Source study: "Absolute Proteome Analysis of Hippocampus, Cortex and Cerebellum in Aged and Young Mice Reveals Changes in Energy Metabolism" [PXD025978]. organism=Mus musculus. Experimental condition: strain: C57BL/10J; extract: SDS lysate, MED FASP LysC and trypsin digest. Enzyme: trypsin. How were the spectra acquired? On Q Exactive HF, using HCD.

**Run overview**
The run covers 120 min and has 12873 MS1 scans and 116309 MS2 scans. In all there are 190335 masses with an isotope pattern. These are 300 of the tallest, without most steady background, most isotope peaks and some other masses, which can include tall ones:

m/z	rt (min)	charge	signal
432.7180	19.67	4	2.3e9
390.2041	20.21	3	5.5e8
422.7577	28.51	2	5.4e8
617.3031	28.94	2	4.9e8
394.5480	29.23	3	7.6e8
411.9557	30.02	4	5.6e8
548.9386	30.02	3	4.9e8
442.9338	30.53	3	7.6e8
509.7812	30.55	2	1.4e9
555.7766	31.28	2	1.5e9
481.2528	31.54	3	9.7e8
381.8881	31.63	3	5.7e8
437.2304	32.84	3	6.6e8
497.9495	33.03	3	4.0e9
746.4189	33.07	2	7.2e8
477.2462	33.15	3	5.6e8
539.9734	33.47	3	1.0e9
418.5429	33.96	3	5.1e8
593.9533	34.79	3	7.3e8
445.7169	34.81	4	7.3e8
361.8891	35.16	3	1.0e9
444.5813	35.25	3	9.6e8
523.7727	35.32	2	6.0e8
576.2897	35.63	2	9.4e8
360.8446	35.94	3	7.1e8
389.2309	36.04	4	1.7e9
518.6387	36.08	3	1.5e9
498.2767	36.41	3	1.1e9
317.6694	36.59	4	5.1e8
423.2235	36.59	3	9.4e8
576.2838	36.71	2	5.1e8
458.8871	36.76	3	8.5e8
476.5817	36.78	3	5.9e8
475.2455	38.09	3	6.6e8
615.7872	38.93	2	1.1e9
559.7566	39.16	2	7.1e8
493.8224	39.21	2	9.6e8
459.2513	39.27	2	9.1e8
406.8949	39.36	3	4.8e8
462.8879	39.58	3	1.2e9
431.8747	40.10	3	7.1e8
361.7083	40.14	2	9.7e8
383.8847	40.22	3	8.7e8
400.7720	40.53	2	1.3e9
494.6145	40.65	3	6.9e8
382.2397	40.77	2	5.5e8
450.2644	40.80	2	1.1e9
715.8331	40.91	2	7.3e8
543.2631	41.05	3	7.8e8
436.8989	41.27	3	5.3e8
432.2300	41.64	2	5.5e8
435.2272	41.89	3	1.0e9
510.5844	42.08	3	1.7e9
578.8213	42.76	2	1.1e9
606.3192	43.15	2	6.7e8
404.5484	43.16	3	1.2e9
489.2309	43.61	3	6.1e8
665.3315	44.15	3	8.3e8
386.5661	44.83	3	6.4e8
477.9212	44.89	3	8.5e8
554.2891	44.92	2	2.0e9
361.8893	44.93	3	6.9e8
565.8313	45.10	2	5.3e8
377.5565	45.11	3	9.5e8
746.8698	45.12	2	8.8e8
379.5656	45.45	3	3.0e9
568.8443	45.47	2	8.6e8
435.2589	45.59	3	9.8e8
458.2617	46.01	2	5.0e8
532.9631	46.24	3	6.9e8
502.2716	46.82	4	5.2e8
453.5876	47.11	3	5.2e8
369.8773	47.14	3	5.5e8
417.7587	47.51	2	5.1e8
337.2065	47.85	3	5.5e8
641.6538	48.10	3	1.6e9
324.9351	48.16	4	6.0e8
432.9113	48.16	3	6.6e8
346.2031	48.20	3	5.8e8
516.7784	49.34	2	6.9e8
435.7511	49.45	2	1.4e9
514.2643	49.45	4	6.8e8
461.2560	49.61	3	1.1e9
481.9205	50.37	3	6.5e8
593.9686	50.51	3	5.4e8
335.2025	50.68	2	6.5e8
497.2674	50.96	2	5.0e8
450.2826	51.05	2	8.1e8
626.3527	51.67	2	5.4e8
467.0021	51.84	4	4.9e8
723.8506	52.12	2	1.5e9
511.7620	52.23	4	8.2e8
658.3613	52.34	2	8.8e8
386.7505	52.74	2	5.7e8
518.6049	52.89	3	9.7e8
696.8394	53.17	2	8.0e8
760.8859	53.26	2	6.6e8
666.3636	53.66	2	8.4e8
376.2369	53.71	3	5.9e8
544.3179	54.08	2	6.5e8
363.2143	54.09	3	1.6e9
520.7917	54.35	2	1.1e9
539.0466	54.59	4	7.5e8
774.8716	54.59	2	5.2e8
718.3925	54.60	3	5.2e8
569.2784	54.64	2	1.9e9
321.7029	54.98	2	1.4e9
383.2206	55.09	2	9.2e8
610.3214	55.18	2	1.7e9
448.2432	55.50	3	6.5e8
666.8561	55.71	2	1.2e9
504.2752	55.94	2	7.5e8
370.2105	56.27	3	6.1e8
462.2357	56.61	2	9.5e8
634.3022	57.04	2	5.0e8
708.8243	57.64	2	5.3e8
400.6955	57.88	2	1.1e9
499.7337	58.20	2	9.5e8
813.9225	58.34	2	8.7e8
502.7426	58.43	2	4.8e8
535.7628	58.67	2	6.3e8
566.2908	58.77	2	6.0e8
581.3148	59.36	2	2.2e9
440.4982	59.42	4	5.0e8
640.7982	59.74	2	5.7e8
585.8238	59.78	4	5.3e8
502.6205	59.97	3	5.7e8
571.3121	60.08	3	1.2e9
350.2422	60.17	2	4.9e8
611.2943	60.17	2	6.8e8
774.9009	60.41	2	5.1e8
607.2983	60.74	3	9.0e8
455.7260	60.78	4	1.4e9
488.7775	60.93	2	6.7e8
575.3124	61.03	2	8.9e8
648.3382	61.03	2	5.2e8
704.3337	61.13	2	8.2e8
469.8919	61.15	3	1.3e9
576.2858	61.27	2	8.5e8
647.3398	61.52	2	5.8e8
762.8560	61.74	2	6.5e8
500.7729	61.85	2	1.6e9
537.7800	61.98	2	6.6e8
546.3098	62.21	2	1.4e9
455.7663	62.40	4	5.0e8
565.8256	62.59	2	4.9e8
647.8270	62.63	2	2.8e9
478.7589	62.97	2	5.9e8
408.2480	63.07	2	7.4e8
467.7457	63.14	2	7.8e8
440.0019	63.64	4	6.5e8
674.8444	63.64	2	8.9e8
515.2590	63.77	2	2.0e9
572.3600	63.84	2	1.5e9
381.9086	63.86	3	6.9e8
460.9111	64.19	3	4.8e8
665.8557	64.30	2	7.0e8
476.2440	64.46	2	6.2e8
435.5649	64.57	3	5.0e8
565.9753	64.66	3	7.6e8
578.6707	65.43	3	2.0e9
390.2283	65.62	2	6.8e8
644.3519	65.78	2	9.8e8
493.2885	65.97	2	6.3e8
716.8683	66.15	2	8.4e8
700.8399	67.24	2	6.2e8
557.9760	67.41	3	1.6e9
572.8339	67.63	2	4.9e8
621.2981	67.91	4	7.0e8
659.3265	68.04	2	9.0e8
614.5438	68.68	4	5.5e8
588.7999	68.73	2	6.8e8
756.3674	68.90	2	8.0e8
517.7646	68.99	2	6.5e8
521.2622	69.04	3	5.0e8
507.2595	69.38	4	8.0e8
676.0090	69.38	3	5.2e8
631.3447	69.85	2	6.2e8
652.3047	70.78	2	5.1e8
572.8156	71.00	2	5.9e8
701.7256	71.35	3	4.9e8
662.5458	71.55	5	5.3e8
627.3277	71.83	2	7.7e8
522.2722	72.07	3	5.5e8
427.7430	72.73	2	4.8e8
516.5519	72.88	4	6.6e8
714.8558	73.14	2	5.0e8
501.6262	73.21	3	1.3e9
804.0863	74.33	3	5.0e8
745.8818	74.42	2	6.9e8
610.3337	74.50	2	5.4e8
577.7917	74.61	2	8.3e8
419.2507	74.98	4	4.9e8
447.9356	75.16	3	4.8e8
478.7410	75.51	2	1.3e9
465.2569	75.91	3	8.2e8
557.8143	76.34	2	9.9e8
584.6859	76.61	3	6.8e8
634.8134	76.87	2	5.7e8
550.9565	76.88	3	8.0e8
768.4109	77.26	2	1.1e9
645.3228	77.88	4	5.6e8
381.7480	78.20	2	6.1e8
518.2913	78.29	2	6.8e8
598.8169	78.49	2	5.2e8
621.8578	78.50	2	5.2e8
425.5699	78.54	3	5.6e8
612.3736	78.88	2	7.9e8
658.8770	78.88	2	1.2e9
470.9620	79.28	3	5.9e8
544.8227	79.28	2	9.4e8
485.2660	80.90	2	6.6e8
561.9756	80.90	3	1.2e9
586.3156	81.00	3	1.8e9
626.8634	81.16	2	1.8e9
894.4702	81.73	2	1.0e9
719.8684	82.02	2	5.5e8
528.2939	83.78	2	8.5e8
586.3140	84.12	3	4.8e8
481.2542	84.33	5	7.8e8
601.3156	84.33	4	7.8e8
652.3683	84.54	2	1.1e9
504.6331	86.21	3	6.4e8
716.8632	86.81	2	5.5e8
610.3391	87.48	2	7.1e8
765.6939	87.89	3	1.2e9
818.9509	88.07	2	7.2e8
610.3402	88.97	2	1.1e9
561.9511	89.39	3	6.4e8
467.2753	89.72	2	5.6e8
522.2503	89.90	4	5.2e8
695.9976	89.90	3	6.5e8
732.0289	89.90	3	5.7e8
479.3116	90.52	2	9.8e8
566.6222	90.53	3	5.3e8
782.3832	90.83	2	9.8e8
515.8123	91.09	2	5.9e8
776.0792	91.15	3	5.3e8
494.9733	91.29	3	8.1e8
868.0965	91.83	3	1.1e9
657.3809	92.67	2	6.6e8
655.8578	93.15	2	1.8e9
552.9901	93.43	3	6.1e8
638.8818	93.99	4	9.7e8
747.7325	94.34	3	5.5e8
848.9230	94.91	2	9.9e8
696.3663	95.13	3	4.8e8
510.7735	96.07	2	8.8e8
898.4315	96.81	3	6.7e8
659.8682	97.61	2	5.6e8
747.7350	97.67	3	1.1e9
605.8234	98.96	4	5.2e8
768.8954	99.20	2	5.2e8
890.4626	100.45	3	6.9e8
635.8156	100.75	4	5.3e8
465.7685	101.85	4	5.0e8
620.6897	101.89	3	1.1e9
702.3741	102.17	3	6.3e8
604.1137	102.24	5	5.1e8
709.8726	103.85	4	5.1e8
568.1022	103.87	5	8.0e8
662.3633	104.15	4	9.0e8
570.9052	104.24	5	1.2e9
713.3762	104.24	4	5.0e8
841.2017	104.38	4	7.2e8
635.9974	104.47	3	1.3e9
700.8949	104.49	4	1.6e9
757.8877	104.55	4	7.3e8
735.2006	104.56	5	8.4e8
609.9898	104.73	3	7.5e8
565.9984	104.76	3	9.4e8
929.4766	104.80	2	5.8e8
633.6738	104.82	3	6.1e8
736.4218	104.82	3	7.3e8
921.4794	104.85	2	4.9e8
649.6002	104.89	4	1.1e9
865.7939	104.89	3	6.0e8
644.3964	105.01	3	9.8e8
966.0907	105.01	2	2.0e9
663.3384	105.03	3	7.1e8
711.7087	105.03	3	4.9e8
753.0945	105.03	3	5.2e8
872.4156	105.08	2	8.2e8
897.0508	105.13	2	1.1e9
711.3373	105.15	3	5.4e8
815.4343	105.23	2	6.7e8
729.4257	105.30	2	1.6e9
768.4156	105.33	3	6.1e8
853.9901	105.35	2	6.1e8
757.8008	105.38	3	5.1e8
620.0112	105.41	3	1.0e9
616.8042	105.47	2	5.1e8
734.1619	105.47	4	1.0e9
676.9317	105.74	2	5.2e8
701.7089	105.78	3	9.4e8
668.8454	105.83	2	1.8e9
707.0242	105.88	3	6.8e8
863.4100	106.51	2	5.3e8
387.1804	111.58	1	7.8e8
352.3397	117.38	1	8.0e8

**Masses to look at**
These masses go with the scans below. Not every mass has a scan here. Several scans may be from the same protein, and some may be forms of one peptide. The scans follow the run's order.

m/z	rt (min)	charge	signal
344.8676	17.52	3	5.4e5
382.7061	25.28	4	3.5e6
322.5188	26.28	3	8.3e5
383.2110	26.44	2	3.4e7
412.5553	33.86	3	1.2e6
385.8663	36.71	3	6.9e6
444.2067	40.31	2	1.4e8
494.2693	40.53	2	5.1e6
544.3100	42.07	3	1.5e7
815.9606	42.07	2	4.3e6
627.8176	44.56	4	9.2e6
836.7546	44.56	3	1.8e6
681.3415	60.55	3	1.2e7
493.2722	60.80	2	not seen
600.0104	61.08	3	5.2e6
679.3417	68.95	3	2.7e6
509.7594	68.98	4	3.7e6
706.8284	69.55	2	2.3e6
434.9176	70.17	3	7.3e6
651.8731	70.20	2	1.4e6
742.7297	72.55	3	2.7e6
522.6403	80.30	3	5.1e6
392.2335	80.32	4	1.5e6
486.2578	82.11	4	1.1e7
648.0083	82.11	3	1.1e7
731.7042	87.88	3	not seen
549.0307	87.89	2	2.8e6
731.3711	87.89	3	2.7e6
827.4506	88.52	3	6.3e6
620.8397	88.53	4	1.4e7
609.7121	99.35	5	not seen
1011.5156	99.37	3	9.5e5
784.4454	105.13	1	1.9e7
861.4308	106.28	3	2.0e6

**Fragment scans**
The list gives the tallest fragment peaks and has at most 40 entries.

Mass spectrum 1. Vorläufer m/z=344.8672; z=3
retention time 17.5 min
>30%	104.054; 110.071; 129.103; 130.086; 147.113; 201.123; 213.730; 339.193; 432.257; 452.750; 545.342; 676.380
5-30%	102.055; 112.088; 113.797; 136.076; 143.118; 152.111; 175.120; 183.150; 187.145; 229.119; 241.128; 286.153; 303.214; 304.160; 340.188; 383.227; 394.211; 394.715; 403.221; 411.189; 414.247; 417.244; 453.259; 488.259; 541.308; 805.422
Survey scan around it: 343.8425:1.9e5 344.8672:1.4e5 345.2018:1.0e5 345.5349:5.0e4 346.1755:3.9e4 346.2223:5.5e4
Peaks accounted for: 102.055 is immonium E, 104.054 is immonium M, 112.088 is immonium R-NH3, 129.103 is y_1-H2O, 130.086 is y_1-NH3, 147.113 is y_1, 152.111 is y_2^2, 201.123 is internal-VE-CO, 229.119 is internal-VE, 286.153 is internal-ER, 303.214 is y_2, 339.193 is precursor-NH3^3, 340.188 is b_3-NH3, 394.211 is y_6-H2O^2, 403.221 is y_6^2, 414.247 is y_3-H2O, 432.257 is y_3, 452.750 is y_7^2, 488.259 is b_4, 545.342 is y_4, 676.380 is y_5, 805.422 is y_6
Leading candidate: KVEMLERK, firm, 99%

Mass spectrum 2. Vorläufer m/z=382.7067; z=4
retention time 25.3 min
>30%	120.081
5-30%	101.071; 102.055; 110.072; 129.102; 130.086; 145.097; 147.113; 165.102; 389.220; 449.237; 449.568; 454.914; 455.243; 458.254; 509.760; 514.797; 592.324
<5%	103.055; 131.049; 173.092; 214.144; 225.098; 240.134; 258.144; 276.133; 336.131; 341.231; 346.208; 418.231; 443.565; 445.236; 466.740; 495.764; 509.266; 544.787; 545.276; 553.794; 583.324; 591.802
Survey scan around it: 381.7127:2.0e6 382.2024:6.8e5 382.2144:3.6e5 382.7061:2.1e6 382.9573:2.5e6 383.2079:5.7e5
Peaks accounted for: 101.071 is immonium Q, 102.055 is immonium E, 110.072 is immonium H, 120.081 is immonium F, 129.102 is y_1-H2O, 130.086 is y_1-NH3, 147.113 is y_1, 225.098 is internal-SH, 258.144 is y_2-NH3, 276.133 is b_2, 346.208 is y_3, 389.220 is y_10^3, 418.231 is y_11^3, 458.254 is y_8^2, 514.797 is y_9^2, 583.324 is y_10^2, 591.802 is b_10^2
Leading candidate: FQSHIRVQGEAQK, firm, 99%

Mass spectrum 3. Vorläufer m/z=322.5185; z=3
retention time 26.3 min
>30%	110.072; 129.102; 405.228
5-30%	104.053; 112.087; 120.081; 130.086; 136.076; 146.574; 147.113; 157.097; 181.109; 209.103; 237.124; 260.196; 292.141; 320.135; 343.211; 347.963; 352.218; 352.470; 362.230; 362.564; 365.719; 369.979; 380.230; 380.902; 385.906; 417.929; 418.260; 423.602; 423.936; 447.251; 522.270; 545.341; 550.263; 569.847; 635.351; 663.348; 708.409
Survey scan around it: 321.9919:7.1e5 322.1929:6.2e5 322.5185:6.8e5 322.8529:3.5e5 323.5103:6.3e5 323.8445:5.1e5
Peaks accounted for: 112.087 is immonium R-NH3, 129.102 is a_2, 130.086 is y_1-NH3, 136.076 is immonium Y, 147.113 is y_1, 157.097 is b_2, 260.196 is y_2, 405.228 is y_6^2, 545.341 is y_4, 550.263 is internal-TYRE, 708.409 is y_5
Leading candidate: GVTYRELK, firm, 99%

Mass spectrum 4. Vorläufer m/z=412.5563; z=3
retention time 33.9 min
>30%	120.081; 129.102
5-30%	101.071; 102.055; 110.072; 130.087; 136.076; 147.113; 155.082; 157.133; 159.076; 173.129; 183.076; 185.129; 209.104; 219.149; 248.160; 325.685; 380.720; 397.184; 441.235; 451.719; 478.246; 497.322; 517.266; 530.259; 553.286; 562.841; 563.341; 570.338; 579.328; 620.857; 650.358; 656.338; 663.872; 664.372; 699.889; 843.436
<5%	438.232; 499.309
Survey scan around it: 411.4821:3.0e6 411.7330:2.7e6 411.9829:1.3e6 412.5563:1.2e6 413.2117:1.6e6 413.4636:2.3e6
Peaks accounted for: 110.072 is immonium H, 157.133 is a_2, 185.129 is b_2, 517.266 is b_10^2, 570.338 is y_5, 843.436 is y_8
Leading candidate: ALAHN[Deamidated]GTPRNAI, tentative, 60%; else something unlisted, tentative, 40%

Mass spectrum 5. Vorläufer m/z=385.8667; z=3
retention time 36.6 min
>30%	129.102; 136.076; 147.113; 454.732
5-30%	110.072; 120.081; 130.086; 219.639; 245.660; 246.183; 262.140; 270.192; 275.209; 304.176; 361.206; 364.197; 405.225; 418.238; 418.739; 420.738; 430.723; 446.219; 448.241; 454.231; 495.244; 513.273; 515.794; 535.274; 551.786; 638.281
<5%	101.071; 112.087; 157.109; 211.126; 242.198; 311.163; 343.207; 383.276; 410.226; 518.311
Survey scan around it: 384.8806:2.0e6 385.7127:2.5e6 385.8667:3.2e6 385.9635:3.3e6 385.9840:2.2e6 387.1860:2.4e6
Peaks accounted for: 112.087 is immonium R-NH3, 120.081 is immonium F, 129.102 is y_1-H2O, 130.086 is y_1-NH3, 147.113 is y_1, 262.140 is y_2, 304.176 is b_2, 311.163 is b_5^2, 361.206 is y_3, 405.225 is b_3, 448.241 is y_4, 518.311 is b_4, 535.274 is y_5, 638.281 is y_6
Leading candidate: FRTICSSVDK, firm, 99%

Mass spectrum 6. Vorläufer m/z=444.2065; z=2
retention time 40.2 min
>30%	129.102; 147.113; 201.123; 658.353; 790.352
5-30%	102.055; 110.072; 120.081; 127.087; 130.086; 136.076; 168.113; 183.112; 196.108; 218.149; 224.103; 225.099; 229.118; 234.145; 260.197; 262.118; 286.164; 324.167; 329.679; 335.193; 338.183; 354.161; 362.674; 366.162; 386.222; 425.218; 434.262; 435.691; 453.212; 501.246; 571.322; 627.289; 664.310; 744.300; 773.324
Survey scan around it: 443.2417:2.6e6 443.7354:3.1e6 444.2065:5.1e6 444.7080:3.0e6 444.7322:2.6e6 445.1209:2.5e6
Peaks accounted for: no ion series assigned
Leading candidate: unknown

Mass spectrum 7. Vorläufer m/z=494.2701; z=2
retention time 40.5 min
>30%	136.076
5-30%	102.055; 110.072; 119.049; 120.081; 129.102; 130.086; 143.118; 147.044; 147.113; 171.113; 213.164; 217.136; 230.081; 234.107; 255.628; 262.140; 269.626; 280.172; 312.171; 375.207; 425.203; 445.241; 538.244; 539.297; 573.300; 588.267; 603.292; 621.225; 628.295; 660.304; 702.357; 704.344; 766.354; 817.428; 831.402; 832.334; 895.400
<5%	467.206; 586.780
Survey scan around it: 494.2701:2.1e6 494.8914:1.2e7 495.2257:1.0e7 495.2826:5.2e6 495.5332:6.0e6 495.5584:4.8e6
Peaks accounted for: 129.102 is y_1-H2O, 130.086 is y_1-NH3, 143.118 is a_2, 147.113 is y_1, 171.113 is b_2, 445.241 is y_5, 573.300 is y_7, 704.344 is y_8, 817.428 is y_9
Leading candidate: AVIMGAPGSGK, firm, 99%

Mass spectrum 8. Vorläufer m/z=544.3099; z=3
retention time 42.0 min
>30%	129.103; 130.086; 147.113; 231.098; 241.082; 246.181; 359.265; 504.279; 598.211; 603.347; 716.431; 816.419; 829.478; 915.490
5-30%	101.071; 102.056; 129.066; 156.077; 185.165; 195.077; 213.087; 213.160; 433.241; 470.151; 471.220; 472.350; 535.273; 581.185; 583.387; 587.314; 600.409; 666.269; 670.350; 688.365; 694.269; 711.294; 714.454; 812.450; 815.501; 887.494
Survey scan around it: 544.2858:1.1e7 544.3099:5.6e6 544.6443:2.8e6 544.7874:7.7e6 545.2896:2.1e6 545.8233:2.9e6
Peaks accounted for: 101.071 is immonium Q, 102.056 is immonium E, 129.103 is y_1-H2O, 130.086 is y_1-NH3, 147.113 is y_1, 433.241 is y_4, 504.279 is y_5, 587.314 is b_5, 603.347 is y_6, 670.350 is b_6-H2O, 688.365 is b_6, 716.431 is y_7, 815.501 is y_8, 816.419 is b_7, 887.494 is a_8, 915.490 is b_8
Leading candidate: VRTTETQVLVASAQK, firm, 99%

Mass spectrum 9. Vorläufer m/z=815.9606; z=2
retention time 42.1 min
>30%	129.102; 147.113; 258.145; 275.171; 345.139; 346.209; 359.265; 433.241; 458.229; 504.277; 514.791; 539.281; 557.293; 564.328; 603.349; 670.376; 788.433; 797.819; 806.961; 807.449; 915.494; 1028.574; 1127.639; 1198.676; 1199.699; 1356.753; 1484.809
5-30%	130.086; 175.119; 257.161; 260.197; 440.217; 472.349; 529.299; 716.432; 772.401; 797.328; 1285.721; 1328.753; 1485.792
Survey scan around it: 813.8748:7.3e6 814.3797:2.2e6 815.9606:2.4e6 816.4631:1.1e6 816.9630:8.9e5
Same neutral mass as scan 8, at another charge and at about the same time. The peaks in common include that scan's b_8, y_1, y_4, y_5, y_6 and y_7.
Peaks accounted for: 129.102 is y_1-H2O, 130.086 is y_1-NH3, 147.113 is y_1, 257.161 is y_2-H2O, 258.145 is y_2-NH3, 275.171 is y_2, 346.209 is y_3, 433.241 is y_4, 458.229 is internal-ETQV, 504.277 is y_5, 514.791 is b_9^2, 564.328 is b_10^2, 603.349 is y_6, 716.432 is y_7, 806.961 is precursor-H2O^2, 807.449 is precursor-NH3^2, 915.494 is b_8, 1028.574 is b_9, 1127.639 is b_10, 1198.676 is b_11, 1285.721 is b_12, 1328.753 is a_13, 1356.753 is b_13, 1484.809 is b_14
Leading candidate: VRTTETQVLVASAQK, firm, 99%

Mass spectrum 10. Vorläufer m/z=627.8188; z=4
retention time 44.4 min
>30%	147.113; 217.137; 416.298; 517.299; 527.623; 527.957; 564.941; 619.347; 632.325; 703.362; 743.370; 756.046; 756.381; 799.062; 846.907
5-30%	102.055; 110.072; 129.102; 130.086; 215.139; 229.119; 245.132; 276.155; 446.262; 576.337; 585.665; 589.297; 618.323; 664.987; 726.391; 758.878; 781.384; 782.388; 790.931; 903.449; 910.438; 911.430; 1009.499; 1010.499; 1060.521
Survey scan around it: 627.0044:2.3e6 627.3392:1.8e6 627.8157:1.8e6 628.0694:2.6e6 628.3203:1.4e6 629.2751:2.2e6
Peaks accounted for: 102.055 is immonium E, 110.072 is immonium H, 129.102 is y_1-H2O, 130.086 is y_1-NH3, 147.113 is y_1, 215.139 is a_2, 229.119 is internal-DI, 276.155 is y_2, 446.262 is y_4, 517.299 is y_5, 564.941 is b_14^3, 589.297 is y_16^3, 632.325 is y_6, 703.362 is y_7, 743.370 is b_6, 756.046 is y_20^3, 756.381 is y_20^3 iso1, 799.062 is y_21^3, 846.907 is b_14^2, 903.449 is b_15^2, 1010.499 is y_18-NH3^2
Leading candidate: IETQRDIHQRANDDLADAGLEK, firm, 99%

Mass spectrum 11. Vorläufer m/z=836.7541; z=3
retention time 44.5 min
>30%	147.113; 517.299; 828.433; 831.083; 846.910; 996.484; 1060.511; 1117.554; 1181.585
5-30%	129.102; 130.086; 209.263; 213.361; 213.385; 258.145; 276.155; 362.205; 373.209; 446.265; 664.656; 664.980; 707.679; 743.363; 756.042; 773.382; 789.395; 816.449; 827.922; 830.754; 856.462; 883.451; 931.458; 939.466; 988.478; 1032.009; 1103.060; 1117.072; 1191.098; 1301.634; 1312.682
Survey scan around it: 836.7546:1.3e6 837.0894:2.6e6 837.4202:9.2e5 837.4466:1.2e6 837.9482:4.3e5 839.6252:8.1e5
The same neutral mass as scan 10, at another charge and at about the same time. The peaks in common include scan 10's b_6, b_14^2, y_1, y_2, y_4, y_5 and y_20^3.
Peaks accounted for: 129.102 is y_1-H2O, 130.086 is y_1-NH3, 147.113 is y_1, 258.145 is y_2-H2O, 276.155 is y_2, 446.265 is y_4, 517.299 is y_5, 743.363 is b_6, 756.042 is y_20^3, 789.395 is b_13^2, 816.449 is y_8, 830.754 is precursor-H2O^3, 831.083 is precursor-NH3^3, 846.910 is b_14^2, 856.462 is b_7, 883.451 is y_16^2, 931.458 is y_9, 996.484 is b_17^2, 1032.009 is b_18^2, 1060.511 is b_19^2, 1117.072 is b_20^2, 1181.585 is b_21^2
Leading candidate: IETQRDIHQRANDDLADAGLEK, good, 90%

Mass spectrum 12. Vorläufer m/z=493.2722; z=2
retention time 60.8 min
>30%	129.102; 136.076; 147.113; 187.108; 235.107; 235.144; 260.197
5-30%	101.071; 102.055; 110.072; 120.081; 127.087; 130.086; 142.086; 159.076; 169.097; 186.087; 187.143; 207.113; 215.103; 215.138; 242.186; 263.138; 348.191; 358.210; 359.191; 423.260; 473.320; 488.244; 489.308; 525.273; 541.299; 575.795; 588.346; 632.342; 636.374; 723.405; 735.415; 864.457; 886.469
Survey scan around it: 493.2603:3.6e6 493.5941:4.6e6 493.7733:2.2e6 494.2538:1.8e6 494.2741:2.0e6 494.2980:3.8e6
Peaks accounted for: 101.071 is immonium Q, 120.081 is immonium F, 129.102 is y_1-H2O, 130.086 is y_1-NH3, 136.076 is immonium Y, 147.113 is y_1, 235.144 is a_2, 263.138 is b_2, 348.191 is internal-SFL, 358.210 is y_3-H2O, 359.191 is y_3-NH3, 489.308 is y_4, 636.374 is y_5, 723.405 is y_6, 886.469 is y_7
Leading candidate: VYSFLQTK, firm, 99%

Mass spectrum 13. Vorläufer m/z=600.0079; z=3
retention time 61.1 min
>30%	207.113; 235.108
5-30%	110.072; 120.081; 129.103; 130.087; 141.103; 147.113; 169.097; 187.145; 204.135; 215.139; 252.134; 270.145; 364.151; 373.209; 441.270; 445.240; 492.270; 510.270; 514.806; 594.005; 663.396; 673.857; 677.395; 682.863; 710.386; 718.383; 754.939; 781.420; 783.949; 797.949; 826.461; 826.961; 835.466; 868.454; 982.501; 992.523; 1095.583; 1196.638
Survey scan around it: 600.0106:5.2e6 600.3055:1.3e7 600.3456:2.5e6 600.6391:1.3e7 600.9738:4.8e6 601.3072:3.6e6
Peaks accounted for: 129.103 is y_1-H2O, 130.087 is y_1-NH3, 147.113 is y_1, 204.135 is y_2, 445.240 is y_5, 594.005 is precursor-H2O^3, 677.395 is b_14^2, 754.939 is y_15-NH3^2, 797.949 is b_17^2, 826.461 is b_18^2, 826.961 is y_17-NH3^2
Leading candidate: GASGRLLRAVIMGAPGSGK, tentative, 60%; else something unlisted, tentative, 40%
Probably co-isolated: SFEAPATINSASLHPEK, charge 3, m/z 600.31; its peaks: 235.108 is b_2, 364.151 is b_3, 373.209 is y_3, 510.270 is y_4, 710.386 is y_6, 781.420 is y_7, 868.454 is y_8, 982.501 is y_9, 1095.583 is y_10

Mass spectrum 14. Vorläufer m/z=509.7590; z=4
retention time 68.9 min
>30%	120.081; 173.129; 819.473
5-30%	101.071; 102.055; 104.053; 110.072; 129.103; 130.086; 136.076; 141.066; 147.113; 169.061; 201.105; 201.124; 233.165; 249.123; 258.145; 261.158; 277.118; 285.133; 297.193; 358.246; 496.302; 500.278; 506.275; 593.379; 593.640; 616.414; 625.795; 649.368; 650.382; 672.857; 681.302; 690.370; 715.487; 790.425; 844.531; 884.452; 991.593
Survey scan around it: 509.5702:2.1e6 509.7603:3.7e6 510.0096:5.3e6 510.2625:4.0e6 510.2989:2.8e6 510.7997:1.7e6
Peaks accounted for: 102.055 is a_1, 110.072 is immonium H, 120.081 is immonium F, 129.103 is y_1-H2O, 130.086 is y_1-NH3, 147.113 is y_1, 169.061 is b_2-H2O, 249.123 is internal-EF-CO, 277.118 is internal-EF, 285.133 is internal-FH, 358.246 is y_6^2, 496.302 is y_8^2, 506.275 is y_13^3, 593.640 is y_15^3, 616.414 is y_5, 715.487 is y_6, 844.531 is y_7, 991.593 is y_8
Leading candidate: EGADFHTSAEFEVVRTIK, good, 90%
Probably co-isolated: TVGLFLQGGK, charge 2, m/z 510.30; its peaks: 201.124 is b_2, 258.145 is b_3, 261.158 is y_3, 649.368 is y_6, 819.473 is y_8

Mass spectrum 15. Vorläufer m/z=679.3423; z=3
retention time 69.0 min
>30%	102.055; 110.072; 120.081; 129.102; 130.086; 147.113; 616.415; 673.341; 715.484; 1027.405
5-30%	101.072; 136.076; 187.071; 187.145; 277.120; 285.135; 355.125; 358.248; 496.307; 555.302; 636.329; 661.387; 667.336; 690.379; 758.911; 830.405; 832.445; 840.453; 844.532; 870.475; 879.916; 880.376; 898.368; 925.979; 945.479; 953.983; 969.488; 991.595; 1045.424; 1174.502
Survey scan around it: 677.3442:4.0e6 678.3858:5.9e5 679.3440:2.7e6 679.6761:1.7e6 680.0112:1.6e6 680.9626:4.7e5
Same neutral mass as scan 14, in a different charge state and at about the same time. The peaks in common include that scan's y_1, y_5, y_6, y_6^2, y_7, y_8 and y_8^2.
Peaks accounted for: 102.055 is a_1, 110.072 is immonium H, 120.081 is immonium F, 129.102 is y_1-H2O, 130.086 is y_1-NH3, 147.113 is y_1, 187.071 is b_2, 277.120 is internal-EF, 285.135 is internal-FH, 355.125 is b_4-H2O, 358.248 is y_6^2, 496.307 is y_8^2, 616.415 is y_5, 636.329 is y_17^3, 673.341 is precursor-H2O^3, 690.379 is y_12^2, 715.484 is y_6, 758.911 is y_13^2, 832.445 is y_14^2, 844.532 is y_7, 879.916 is b_16-H2O^2, 898.368 is b_9-H2O, 945.479 is y_17-NH3^2, 953.983 is y_17^2, 991.595 is y_8, 1027.405 is b_10-H2O, 1045.424 is b_10
Leading candidate: EGADFHTSAEFEVVRTIK, firm, 99%

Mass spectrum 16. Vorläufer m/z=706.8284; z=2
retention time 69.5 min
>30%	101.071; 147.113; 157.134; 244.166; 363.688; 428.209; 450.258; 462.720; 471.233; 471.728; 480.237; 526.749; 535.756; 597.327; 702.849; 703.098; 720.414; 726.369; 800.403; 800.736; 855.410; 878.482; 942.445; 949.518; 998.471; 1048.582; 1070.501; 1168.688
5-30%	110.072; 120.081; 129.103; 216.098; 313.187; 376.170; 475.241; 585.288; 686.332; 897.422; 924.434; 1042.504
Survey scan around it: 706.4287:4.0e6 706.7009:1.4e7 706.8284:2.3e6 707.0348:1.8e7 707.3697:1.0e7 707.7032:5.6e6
Peaks accounted for: 129.103 is y_1-H2O, 147.113 is y_1, 897.422 is y_7, 998.471 is y_8
Leading candidate: EWVTYEISEEK, good, 90%
Probably co-isolated: RGHVFEESQVAGTPMFVVK, charge 3, m/z 706.70; its peaks: 450.258 is b_4, 597.327 is b_5, 720.414 is y_6, 726.369 is b_6, 855.410 is b_7, 878.482 is y_8, 942.445 is b_8, 949.518 is y_9, 1048.582 is y_10, 1070.501 is b_9

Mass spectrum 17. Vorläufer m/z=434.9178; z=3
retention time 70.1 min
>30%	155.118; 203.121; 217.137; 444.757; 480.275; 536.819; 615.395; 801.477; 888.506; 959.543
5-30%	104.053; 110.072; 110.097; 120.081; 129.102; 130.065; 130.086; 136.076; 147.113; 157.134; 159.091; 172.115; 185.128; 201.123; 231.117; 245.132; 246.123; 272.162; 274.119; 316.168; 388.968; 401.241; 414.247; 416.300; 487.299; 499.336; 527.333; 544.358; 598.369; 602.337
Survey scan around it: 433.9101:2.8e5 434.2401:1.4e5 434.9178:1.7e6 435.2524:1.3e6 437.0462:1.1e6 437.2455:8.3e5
Peaks accounted for: 104.053 is immonium M, 129.102 is y_1-H2O, 130.086 is y_1-NH3, 147.113 is y_1, 157.134 is internal-LA-CO, 159.091 is immonium W, 185.128 is internal-LA, 203.121 is a_2, 217.137 is internal-ML-CO, 231.117 is b_2, 245.132 is internal-ML, 246.123 is internal-SW-CO, 272.162 is internal-LAS, 274.119 is internal-SW, 316.168 is internal-MLA, 401.241 is y_6^2, 416.300 is y_3, 444.757 is y_7^2, 480.275 is y_8^2, 527.333 is y_4-NH3, 536.819 is y_9^2, 544.358 is y_4, 598.369 is y_5-NH3, 602.337 is y_10^2, 615.395 is y_5, 801.477 is y_6, 888.506 is y_7, 959.543 is y_8
Leading candidate: VMLASWAQRLK, firm, 99%

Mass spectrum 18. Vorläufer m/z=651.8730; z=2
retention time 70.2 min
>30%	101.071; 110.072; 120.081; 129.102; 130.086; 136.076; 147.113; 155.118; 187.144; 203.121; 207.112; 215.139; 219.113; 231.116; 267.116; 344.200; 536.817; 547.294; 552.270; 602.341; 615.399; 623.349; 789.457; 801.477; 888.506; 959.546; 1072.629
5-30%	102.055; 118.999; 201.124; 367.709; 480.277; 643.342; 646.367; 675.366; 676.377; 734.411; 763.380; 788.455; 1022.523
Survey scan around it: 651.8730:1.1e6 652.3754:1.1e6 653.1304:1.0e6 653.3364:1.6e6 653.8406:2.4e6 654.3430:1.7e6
The same neutral mass as scan 17, at another charge and at about the same time. The peaks in common include scan 17's y_1, y_5, y_6, y_7, y_8, y_8^2, y_9^2 and y_10^2.
Peaks accounted for: 101.071 is immonium Q, 129.102 is y_1-H2O, 130.086 is y_1-NH3, 147.113 is y_1, 203.121 is a_2, 231.116 is b_2, 344.200 is b_3, 480.277 is y_8^2, 536.817 is y_9^2, 602.341 is y_10^2, 615.399 is y_5, 801.477 is y_6, 888.506 is y_7, 959.546 is y_8, 1072.629 is y_9
Leading candidate: VMLASWAQRLK, firm, 99%

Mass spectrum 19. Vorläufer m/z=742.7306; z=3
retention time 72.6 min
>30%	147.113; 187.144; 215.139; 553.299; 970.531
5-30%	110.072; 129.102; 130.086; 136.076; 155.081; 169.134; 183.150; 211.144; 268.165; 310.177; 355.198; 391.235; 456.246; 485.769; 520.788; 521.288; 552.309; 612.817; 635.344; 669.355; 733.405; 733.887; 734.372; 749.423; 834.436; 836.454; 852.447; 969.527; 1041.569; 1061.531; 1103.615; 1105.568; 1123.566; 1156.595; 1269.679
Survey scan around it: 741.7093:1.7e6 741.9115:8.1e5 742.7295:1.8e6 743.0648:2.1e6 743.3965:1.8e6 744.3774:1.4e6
Peaks accounted for: 129.102 is y_1-H2O, 130.086 is y_1-NH3, 147.113 is y_1, 155.081 is internal-PG, 183.150 is a_2, 211.144 is b_2, 268.165 is internal-PGL, 355.198 is internal-SPGL, 391.235 is internal-PVPP, 456.246 is y_4, 552.309 is y_11^2, 553.299 is y_5, 635.344 is y_6-NH3, 749.423 is y_7, 834.436 is b_9-H2O, 836.454 is y_8, 852.447 is b_9, 1103.615 is y_11, 1123.566 is b_12
Leading candidate: LPPASTPTSPSSPGLSPVPPPDK, good, 90%

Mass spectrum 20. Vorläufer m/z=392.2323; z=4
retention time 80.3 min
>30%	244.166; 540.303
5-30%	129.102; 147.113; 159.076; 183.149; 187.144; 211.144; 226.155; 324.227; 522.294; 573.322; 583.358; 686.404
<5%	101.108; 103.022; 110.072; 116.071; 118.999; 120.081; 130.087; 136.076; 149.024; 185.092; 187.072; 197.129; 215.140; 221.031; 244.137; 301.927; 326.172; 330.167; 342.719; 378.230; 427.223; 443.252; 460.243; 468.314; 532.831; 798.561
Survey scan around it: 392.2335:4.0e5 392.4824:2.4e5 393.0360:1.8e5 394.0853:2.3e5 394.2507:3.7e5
Peaks accounted for: 101.108 is immonium K, 110.072 is immonium H, 129.102 is y_1-H2O, 130.087 is y_1-NH3, 147.113 is y_1, 159.076 is a_2, 187.072 is b_2, 187.144 is y_3^2, 468.314 is y_8^2, 532.831 is y_9^2, 583.358 is y_10^2, 798.561 is y_7
Leading candidate: DATLTEHVIRGLLK, firm, 99%

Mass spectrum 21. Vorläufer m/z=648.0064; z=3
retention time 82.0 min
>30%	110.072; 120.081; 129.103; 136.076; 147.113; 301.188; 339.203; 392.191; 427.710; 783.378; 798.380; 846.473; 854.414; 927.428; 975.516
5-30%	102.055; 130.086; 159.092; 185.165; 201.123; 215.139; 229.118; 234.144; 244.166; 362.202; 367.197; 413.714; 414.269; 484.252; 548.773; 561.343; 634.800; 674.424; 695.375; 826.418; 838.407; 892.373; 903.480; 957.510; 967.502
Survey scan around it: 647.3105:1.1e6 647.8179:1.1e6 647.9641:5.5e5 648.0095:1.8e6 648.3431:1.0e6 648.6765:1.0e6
Peaks accounted for: 102.055 is immonium E, 110.072 is immonium H, 120.081 is immonium F, 129.103 is y_1-H2O, 130.086 is y_1-NH3, 147.113 is y_1, 201.123 is internal-DL-CO, 229.118 is internal-DL, 244.166 is y_2, 301.188 is y_3, 392.191 is b_7^2, 414.269 is y_4, 427.710 is b_8^2, 484.252 is b_9^2, 548.773 is b_10^2, 561.343 is y_5, 634.800 is b_12^2, 674.424 is y_6, 783.378 is b_7, 826.418 is a_8, 846.473 is y_8, 854.414 is b_8, 957.510 is y_9-H2O, 967.502 is b_9, 975.516 is y_9
Leading candidate: HMRVMAGALEGDLFIGPK, firm, 99%

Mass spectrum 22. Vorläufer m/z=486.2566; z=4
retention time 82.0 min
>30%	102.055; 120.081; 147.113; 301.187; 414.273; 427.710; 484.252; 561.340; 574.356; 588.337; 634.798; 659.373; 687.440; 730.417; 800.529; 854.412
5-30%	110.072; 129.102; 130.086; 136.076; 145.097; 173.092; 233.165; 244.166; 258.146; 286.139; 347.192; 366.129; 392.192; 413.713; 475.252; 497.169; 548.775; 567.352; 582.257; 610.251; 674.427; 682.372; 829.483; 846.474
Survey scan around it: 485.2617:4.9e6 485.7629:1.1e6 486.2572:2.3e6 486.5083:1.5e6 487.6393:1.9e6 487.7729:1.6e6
The same neutral mass as scan 21, at another charge and at about the same time. Shared peaks include scan 21's b_12^2, y_1, y_2, y_3, y_4, y_5, y_6 and y_8.
Peaks accounted for: 102.055 is immonium E, 110.072 is immonium H, 120.081 is immonium F, 129.102 is y_1-H2O, 130.086 is y_1-NH3, 147.113 is y_1, 244.166 is y_2, 286.139 is internal-GDL, 301.187 is y_3, 392.192 is b_7^2, 414.273 is y_4, 427.710 is b_8^2, 475.252 is b_9-H2O^2, 484.252 is b_9^2, 548.775 is b_10^2, 561.340 is y_5, 634.798 is b_12^2, 674.427 is y_6, 846.474 is y_8, 854.412 is b_8
Leading candidate: HMRVMAGALEGDLFIGPK, firm, 99%

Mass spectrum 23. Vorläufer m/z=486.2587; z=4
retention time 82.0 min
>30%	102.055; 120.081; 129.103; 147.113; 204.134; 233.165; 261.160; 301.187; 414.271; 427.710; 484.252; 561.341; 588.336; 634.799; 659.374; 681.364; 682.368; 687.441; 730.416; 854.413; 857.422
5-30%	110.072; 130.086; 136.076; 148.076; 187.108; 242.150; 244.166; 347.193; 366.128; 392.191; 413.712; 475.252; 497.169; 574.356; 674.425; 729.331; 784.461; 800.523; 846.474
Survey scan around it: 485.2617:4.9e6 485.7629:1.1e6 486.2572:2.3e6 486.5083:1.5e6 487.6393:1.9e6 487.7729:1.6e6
The same neutral mass as scan 21, in a different charge state and at about the same time. Recurring here: that scan's b_12^2, y_1, y_2, y_3, y_4, y_5, y_6 and y_8.
Peaks accounted for: 102.055 is immonium E, 110.072 is immonium H, 120.081 is immonium F, 129.103 is y_1-H2O, 130.086 is y_1-NH3, 147.113 is y_1, 233.165 is internal-LF-CO, 242.150 is internal-GAL, 244.166 is y_2, 261.160 is internal-LF, 301.187 is y_3, 392.191 is b_7^2, 414.271 is y_4, 427.710 is b_8^2, 475.252 is b_9-H2O^2, 484.252 is b_9^2, 561.341 is y_5, 634.799 is b_12^2, 674.425 is y_6, 846.474 is y_8, 854.413 is b_8
Leading candidate: HMRVMAGALEGDLFIGPK, firm, 99%

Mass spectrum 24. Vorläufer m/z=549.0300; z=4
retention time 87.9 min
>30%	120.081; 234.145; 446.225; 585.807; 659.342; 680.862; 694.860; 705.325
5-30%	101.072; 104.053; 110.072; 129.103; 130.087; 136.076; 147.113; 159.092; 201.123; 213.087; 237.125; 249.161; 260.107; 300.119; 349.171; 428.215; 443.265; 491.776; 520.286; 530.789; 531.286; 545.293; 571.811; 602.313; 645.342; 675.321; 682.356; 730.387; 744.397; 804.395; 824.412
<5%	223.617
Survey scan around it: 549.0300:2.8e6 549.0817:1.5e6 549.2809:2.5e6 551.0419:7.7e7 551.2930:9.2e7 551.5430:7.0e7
Peaks accounted for: 104.053 is immonium M, 120.081 is immonium F, 129.103 is y_1-H2O, 130.087 is y_1-NH3, 147.113 is y_1, 213.087 is internal-PD, 223.617 is y_4^2, 234.145 is y_2, 260.107 is internal-VCG, 300.119 is internal-PDS, 349.171 is y_3, 428.215 is y_4-H2O, 446.225 is y_4, 491.776 is b_8^2, 520.286 is b_9^2, 545.293 is y_5, 585.807 is b_10^2, 602.313 is y_6, 659.342 is b_11^2, 694.860 is b_12^2, 705.325 is y_7, 744.397 is b_13^2, 804.395 is y_8, 824.412 is b_15^2
Leading candidate: VNDRRILDGMFAVCGVPDSK as its M+1 isotope, firm, 99%

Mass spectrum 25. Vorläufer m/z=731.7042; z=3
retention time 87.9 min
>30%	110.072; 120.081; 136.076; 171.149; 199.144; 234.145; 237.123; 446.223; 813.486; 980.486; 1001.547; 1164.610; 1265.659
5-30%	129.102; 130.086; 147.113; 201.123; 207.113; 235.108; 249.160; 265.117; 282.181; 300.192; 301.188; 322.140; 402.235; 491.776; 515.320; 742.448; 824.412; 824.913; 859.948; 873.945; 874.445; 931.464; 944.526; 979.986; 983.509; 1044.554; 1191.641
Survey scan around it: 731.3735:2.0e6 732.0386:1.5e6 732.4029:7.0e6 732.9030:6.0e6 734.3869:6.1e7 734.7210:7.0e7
Peaks accounted for: 120.081 is immonium F, 129.102 is y_1-H2O, 130.086 is y_1-NH3, 147.113 is y_1, 234.145 is y_2, 446.223 is y_4, 491.776 is b_8^2, 824.412 is b_15^2, 824.913 is b_15^2 iso1, 873.945 is b_16^2, 874.445 is b_16^2 iso1, 979.986 is b_18^2, 980.486 is b_18^2 iso1
Leading candidate: VNDRRILDGMFAVCGVPDSK as its M+1 isotope, good, 90%

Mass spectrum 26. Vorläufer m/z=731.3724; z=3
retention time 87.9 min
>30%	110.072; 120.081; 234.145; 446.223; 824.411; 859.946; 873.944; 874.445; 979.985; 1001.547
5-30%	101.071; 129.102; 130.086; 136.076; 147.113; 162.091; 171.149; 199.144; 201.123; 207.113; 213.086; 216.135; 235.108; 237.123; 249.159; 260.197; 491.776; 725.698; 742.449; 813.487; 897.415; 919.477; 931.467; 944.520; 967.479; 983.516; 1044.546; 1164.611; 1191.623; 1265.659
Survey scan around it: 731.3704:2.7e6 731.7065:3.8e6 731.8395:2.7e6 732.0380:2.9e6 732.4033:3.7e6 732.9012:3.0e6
Peaks accounted for: 120.081 is immonium F, 129.102 is y_1-H2O, 130.086 is y_1-NH3, 147.113 is y_1, 213.086 is internal-PD, 216.135 is y_2-H2O, 234.145 is y_2, 446.223 is y_4, 491.776 is b_8^2, 725.698 is precursor-NH3^3, 824.411 is b_15^2, 873.944 is b_16^2, 874.445 is b_16^2 iso1, 979.985 is b_18^2
Leading candidate: VNDRRILDGMFAVCGVPDSK, good, 90%

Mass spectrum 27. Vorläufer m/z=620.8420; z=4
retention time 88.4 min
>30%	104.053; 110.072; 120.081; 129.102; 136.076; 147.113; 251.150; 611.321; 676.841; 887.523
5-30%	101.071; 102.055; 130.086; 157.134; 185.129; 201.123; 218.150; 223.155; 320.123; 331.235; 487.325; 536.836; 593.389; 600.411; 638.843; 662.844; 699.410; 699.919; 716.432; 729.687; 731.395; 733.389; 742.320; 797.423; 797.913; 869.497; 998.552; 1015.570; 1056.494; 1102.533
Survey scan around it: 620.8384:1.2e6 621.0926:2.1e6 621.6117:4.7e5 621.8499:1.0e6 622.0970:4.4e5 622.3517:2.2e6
Peaks accounted for: 101.071 is immonium Q, 102.055 is immonium E, 104.053 is immonium M, 110.072 is immonium H, 129.102 is y_1-H2O, 130.086 is y_1-NH3, 147.113 is y_1, 157.134 is internal-LA-CO, 185.129 is internal-LA, 201.123 is y_2-NH3, 218.150 is y_2, 223.155 is a_2, 251.150 is b_2, 331.235 is y_3, 487.325 is y_5, 600.411 is y_6, 611.321 is b_11^2, 676.841 is b_12^2, 733.389 is b_13^2, 797.423 is b_14^2, 887.523 is y_9, 998.552 is y_10-NH3, 1015.570 is y_10
Leading candidate: HLSSGDLLRQNMLQGTEIGVLAK, good, 90%

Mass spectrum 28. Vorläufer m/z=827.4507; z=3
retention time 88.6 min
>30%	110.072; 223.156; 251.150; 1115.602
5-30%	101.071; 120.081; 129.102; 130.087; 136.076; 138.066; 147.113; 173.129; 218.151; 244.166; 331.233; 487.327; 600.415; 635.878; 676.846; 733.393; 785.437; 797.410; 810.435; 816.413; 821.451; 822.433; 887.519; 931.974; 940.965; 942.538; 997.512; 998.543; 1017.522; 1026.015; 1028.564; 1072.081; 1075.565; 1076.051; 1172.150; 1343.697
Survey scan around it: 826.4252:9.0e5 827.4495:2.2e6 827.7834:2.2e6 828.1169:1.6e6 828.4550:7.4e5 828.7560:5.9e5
Same neutral mass as scan 27, in a different charge state and at about the same time. Recurring here: scan 27's b_13^2, b_14^2, y_1, y_2, y_3, y_5, y_6 and y_9.
Peaks accounted for: 101.071 is immonium Q, 110.072 is immonium H, 129.102 is y_1-H2O, 130.087 is y_1-NH3, 147.113 is y_1, 218.151 is y_2, 223.156 is a_2, 244.166 is y_5^2, 251.150 is b_2, 331.233 is y_3, 487.327 is y_5, 600.415 is y_6, 676.846 is b_12^2, 733.393 is b_13^2, 797.410 is b_14^2, 821.451 is precursor-H2O^3, 887.519 is y_9, 931.974 is b_17-H2O^2, 940.965 is b_17^2, 942.538 is y_17^2, 997.512 is b_18^2, 998.543 is y_10-NH3, 1017.522 is b_19-NH3^2, 1026.015 is b_19^2, 1028.564 is y_19^2, 1072.081 is y_20^2, 1075.565 is b_20^2, 1115.602 is y_21^2, 1172.150 is y_22^2
Leading candidate: HLSSGDLLRQNMLQGTEIGVLAK, firm, 99%

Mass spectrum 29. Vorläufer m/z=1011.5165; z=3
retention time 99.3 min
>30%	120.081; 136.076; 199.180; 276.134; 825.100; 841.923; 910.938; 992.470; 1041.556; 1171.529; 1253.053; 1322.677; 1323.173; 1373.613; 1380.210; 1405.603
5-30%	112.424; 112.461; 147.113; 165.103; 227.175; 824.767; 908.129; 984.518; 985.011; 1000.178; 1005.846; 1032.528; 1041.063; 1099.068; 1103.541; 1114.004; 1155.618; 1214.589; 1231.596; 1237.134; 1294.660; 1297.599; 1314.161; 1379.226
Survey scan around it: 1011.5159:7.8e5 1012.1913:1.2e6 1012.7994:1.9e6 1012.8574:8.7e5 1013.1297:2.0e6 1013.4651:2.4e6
Peaks accounted for: 120.081 is immonium F, 136.076 is immonium Y, 276.134 is b_2, 841.923 is y_15^2, 984.518 is y_18^2, 985.011 is y_18^2 iso1, 1005.846 is precursor-NH3^3, 1041.063 is y_19^2, 1041.556 is y_19^2 iso1, 1314.161 is y_24-NH3^2, 1322.677 is y_24^2, 1323.173 is y_24^2 iso1, 1379.226 is y_25^2
Leading candidate: FQIGDYLDIAITPPNRAPPSSGRMRPY, tentative, 60%; else something unlisted, tentative, 40%

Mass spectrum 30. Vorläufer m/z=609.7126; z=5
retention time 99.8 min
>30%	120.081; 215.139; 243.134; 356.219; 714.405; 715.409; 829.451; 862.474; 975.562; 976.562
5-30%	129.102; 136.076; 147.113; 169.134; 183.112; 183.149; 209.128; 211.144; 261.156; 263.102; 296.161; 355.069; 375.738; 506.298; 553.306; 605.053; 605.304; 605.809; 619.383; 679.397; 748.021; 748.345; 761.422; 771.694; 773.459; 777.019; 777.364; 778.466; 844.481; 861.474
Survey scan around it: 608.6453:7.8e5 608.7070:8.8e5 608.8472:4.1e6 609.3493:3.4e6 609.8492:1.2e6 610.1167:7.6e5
Peaks accounted for: no ion series assigned
Leading candidate: not identified

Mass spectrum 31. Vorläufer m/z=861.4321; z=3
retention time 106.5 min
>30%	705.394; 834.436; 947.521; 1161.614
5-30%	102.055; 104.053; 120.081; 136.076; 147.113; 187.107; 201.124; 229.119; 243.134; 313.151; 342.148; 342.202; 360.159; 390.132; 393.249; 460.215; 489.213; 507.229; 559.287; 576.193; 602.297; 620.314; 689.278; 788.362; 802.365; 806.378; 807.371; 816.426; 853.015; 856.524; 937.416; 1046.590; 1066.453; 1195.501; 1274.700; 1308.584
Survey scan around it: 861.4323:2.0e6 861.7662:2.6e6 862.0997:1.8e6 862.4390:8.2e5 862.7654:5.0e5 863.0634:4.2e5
Peaks accounted for: 102.055 is a_1, 104.053 is immonium M, 120.081 is immonium F, 147.113 is y_1, 201.124 is a_2, 229.119 is b_2, 243.134 is internal-EI, 313.151 is internal-PSQ, 342.148 is b_3-H2O, 342.202 is internal-ILD, 360.159 is b_3, 390.132 is internal-EME, 393.249 is y_3, 489.213 is b_4-H2O, 507.229 is b_4, 559.287 is internal-PSQFV, 602.297 is b_5-H2O, 620.314 is b_5, 705.394 is y_6, 788.362 is b_7-H2O, 806.378 is b_7, 816.426 is y_7-H2O, 834.436 is y_7, 937.416 is b_8, 947.521 is y_8, 1046.590 is y_9, 1066.453 is b_9, 1161.614 is y_10, 1195.501 is b_10, 1274.700 is y_11, 1308.584 is b_11
Leading candidate: EVMFLGEMEEILDVIEPSQFVK, firm, 99%

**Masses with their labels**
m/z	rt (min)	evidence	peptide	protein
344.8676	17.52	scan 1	KVEMLERK	Iqsec2
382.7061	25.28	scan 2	FQSHIRVQGEAQK	Iqsec2
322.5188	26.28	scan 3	GVTYRELK	Tstd3
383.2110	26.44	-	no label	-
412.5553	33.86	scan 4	ALAHN[Deamidated]GTPRNAI (uncertain)	Rragc, if the peptide is right
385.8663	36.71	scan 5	FRTICSSVDK	Hars1
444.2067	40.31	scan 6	no label	-
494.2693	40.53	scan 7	AVIMGAPGSGK	Ak3
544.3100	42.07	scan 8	VRTTETQVLVASAQK	Hars1
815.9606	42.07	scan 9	VRTTETQVLVASAQK	Hars1
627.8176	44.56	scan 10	IETQRDIHQRANDDLADAGLEK	Rragc (or a close relative)
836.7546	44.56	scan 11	IETQRDIHQRANDDLADAGLEK	Rragc (or a close relative)
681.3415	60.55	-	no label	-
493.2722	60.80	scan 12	VYSFLQTK	Ak3
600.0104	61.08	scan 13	GASGRLLRAVIMGAPGSGK (uncertain)	Ak3, if the peptide is right
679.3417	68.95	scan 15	EGADFHTSAEFEVVRTIK	Actr1b
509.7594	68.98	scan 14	EGADFHTSAEFEVVRTIK	Actr1b
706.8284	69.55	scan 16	EWVTYEISEEK	Tstd3
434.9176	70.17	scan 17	VMLASWAQRLK	Nqo2
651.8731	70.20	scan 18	VMLASWAQRLK	Nqo2
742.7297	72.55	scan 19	LPPASTPTSPSSPGLSPVPPPDK	Ppp2r5b
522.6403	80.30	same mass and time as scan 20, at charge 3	DATLTEHVIRGLLK	Ppp2r5b
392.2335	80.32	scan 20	DATLTEHVIRGLLK	Ppp2r5b
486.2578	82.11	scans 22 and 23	HMRVMAGALEGDLFIGPK	Actr1b
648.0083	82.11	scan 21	HMRVMAGALEGDLFIGPK	Actr1b
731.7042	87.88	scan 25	VNDRRILDGMFAVCGVPDSK as its M+1 isotope	Hars1
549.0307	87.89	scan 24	VNDRRILDGMFAVCGVPDSK as its M+1 isotope	Hars1
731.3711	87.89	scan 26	VNDRRILDGMFAVCGVPDSK	Hars1
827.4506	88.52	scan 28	HLSSGDLLRQNMLQGTEIGVLAK	Ak3
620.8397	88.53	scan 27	HLSSGDLLRQNMLQGTEIGVLAK	Ak3
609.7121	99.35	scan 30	no label	-
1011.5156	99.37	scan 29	FQIGDYLDIAITPPNRAPPSSGRMRPY (uncertain)	Sap18, if the peptide is right
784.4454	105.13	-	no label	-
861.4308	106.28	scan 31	EVMFLGEMEEILDVIEPSQFVK	Ppp2r5b

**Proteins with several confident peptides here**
- Scans 1 and 2: 2 peptides of IQ motif and SEC7 domain-containing protein 2 (Iqsec2, Q5DU25). These scans cover residues 323-330 and 830-842 of its 1478 residues.
- Scans 3 and 16: 2 peptides of Thiosulfate sulfurtransferase/rhodanese-like domain-containing protein 3 (Tstd3, Q9D0B5). These scans cover residues 41-48 and 144-154 of its 157 residues.
- Scans 5, 8, 9, 24, 25 and 26: 3 peptides of Histidine--tRNA ligase, cytoplasmic (Hars1, Q61035). These scans cover residues 211-240 and 404-418 of its 509 residues.
- Scans 7, 12, 27 and 28: 3 peptides of GTP:AMP phosphotransferase AK3, mitochondrial (Ak3, Q9WTP7). These scans cover residues 10-20, 35-57 and 208-215 of its 227 residues. Scan 13 may belong here too.
- Scans 14, 15, 21, 22 and 23: 2 peptides of Beta-centractin (Actr1b, Q8R5C5). These scans cover residues 44-61 and 201-218 of its 376 residues.
- Scans 19, 20 and 31: 3 peptides of Serine/threonine-protein phosphatase 2A 56 kDa regulatory subunit beta isoform (Ppp2r5b, Q6PD28). These scans cover residues 5-27, 309-322 and 332-353 of its 497 residues.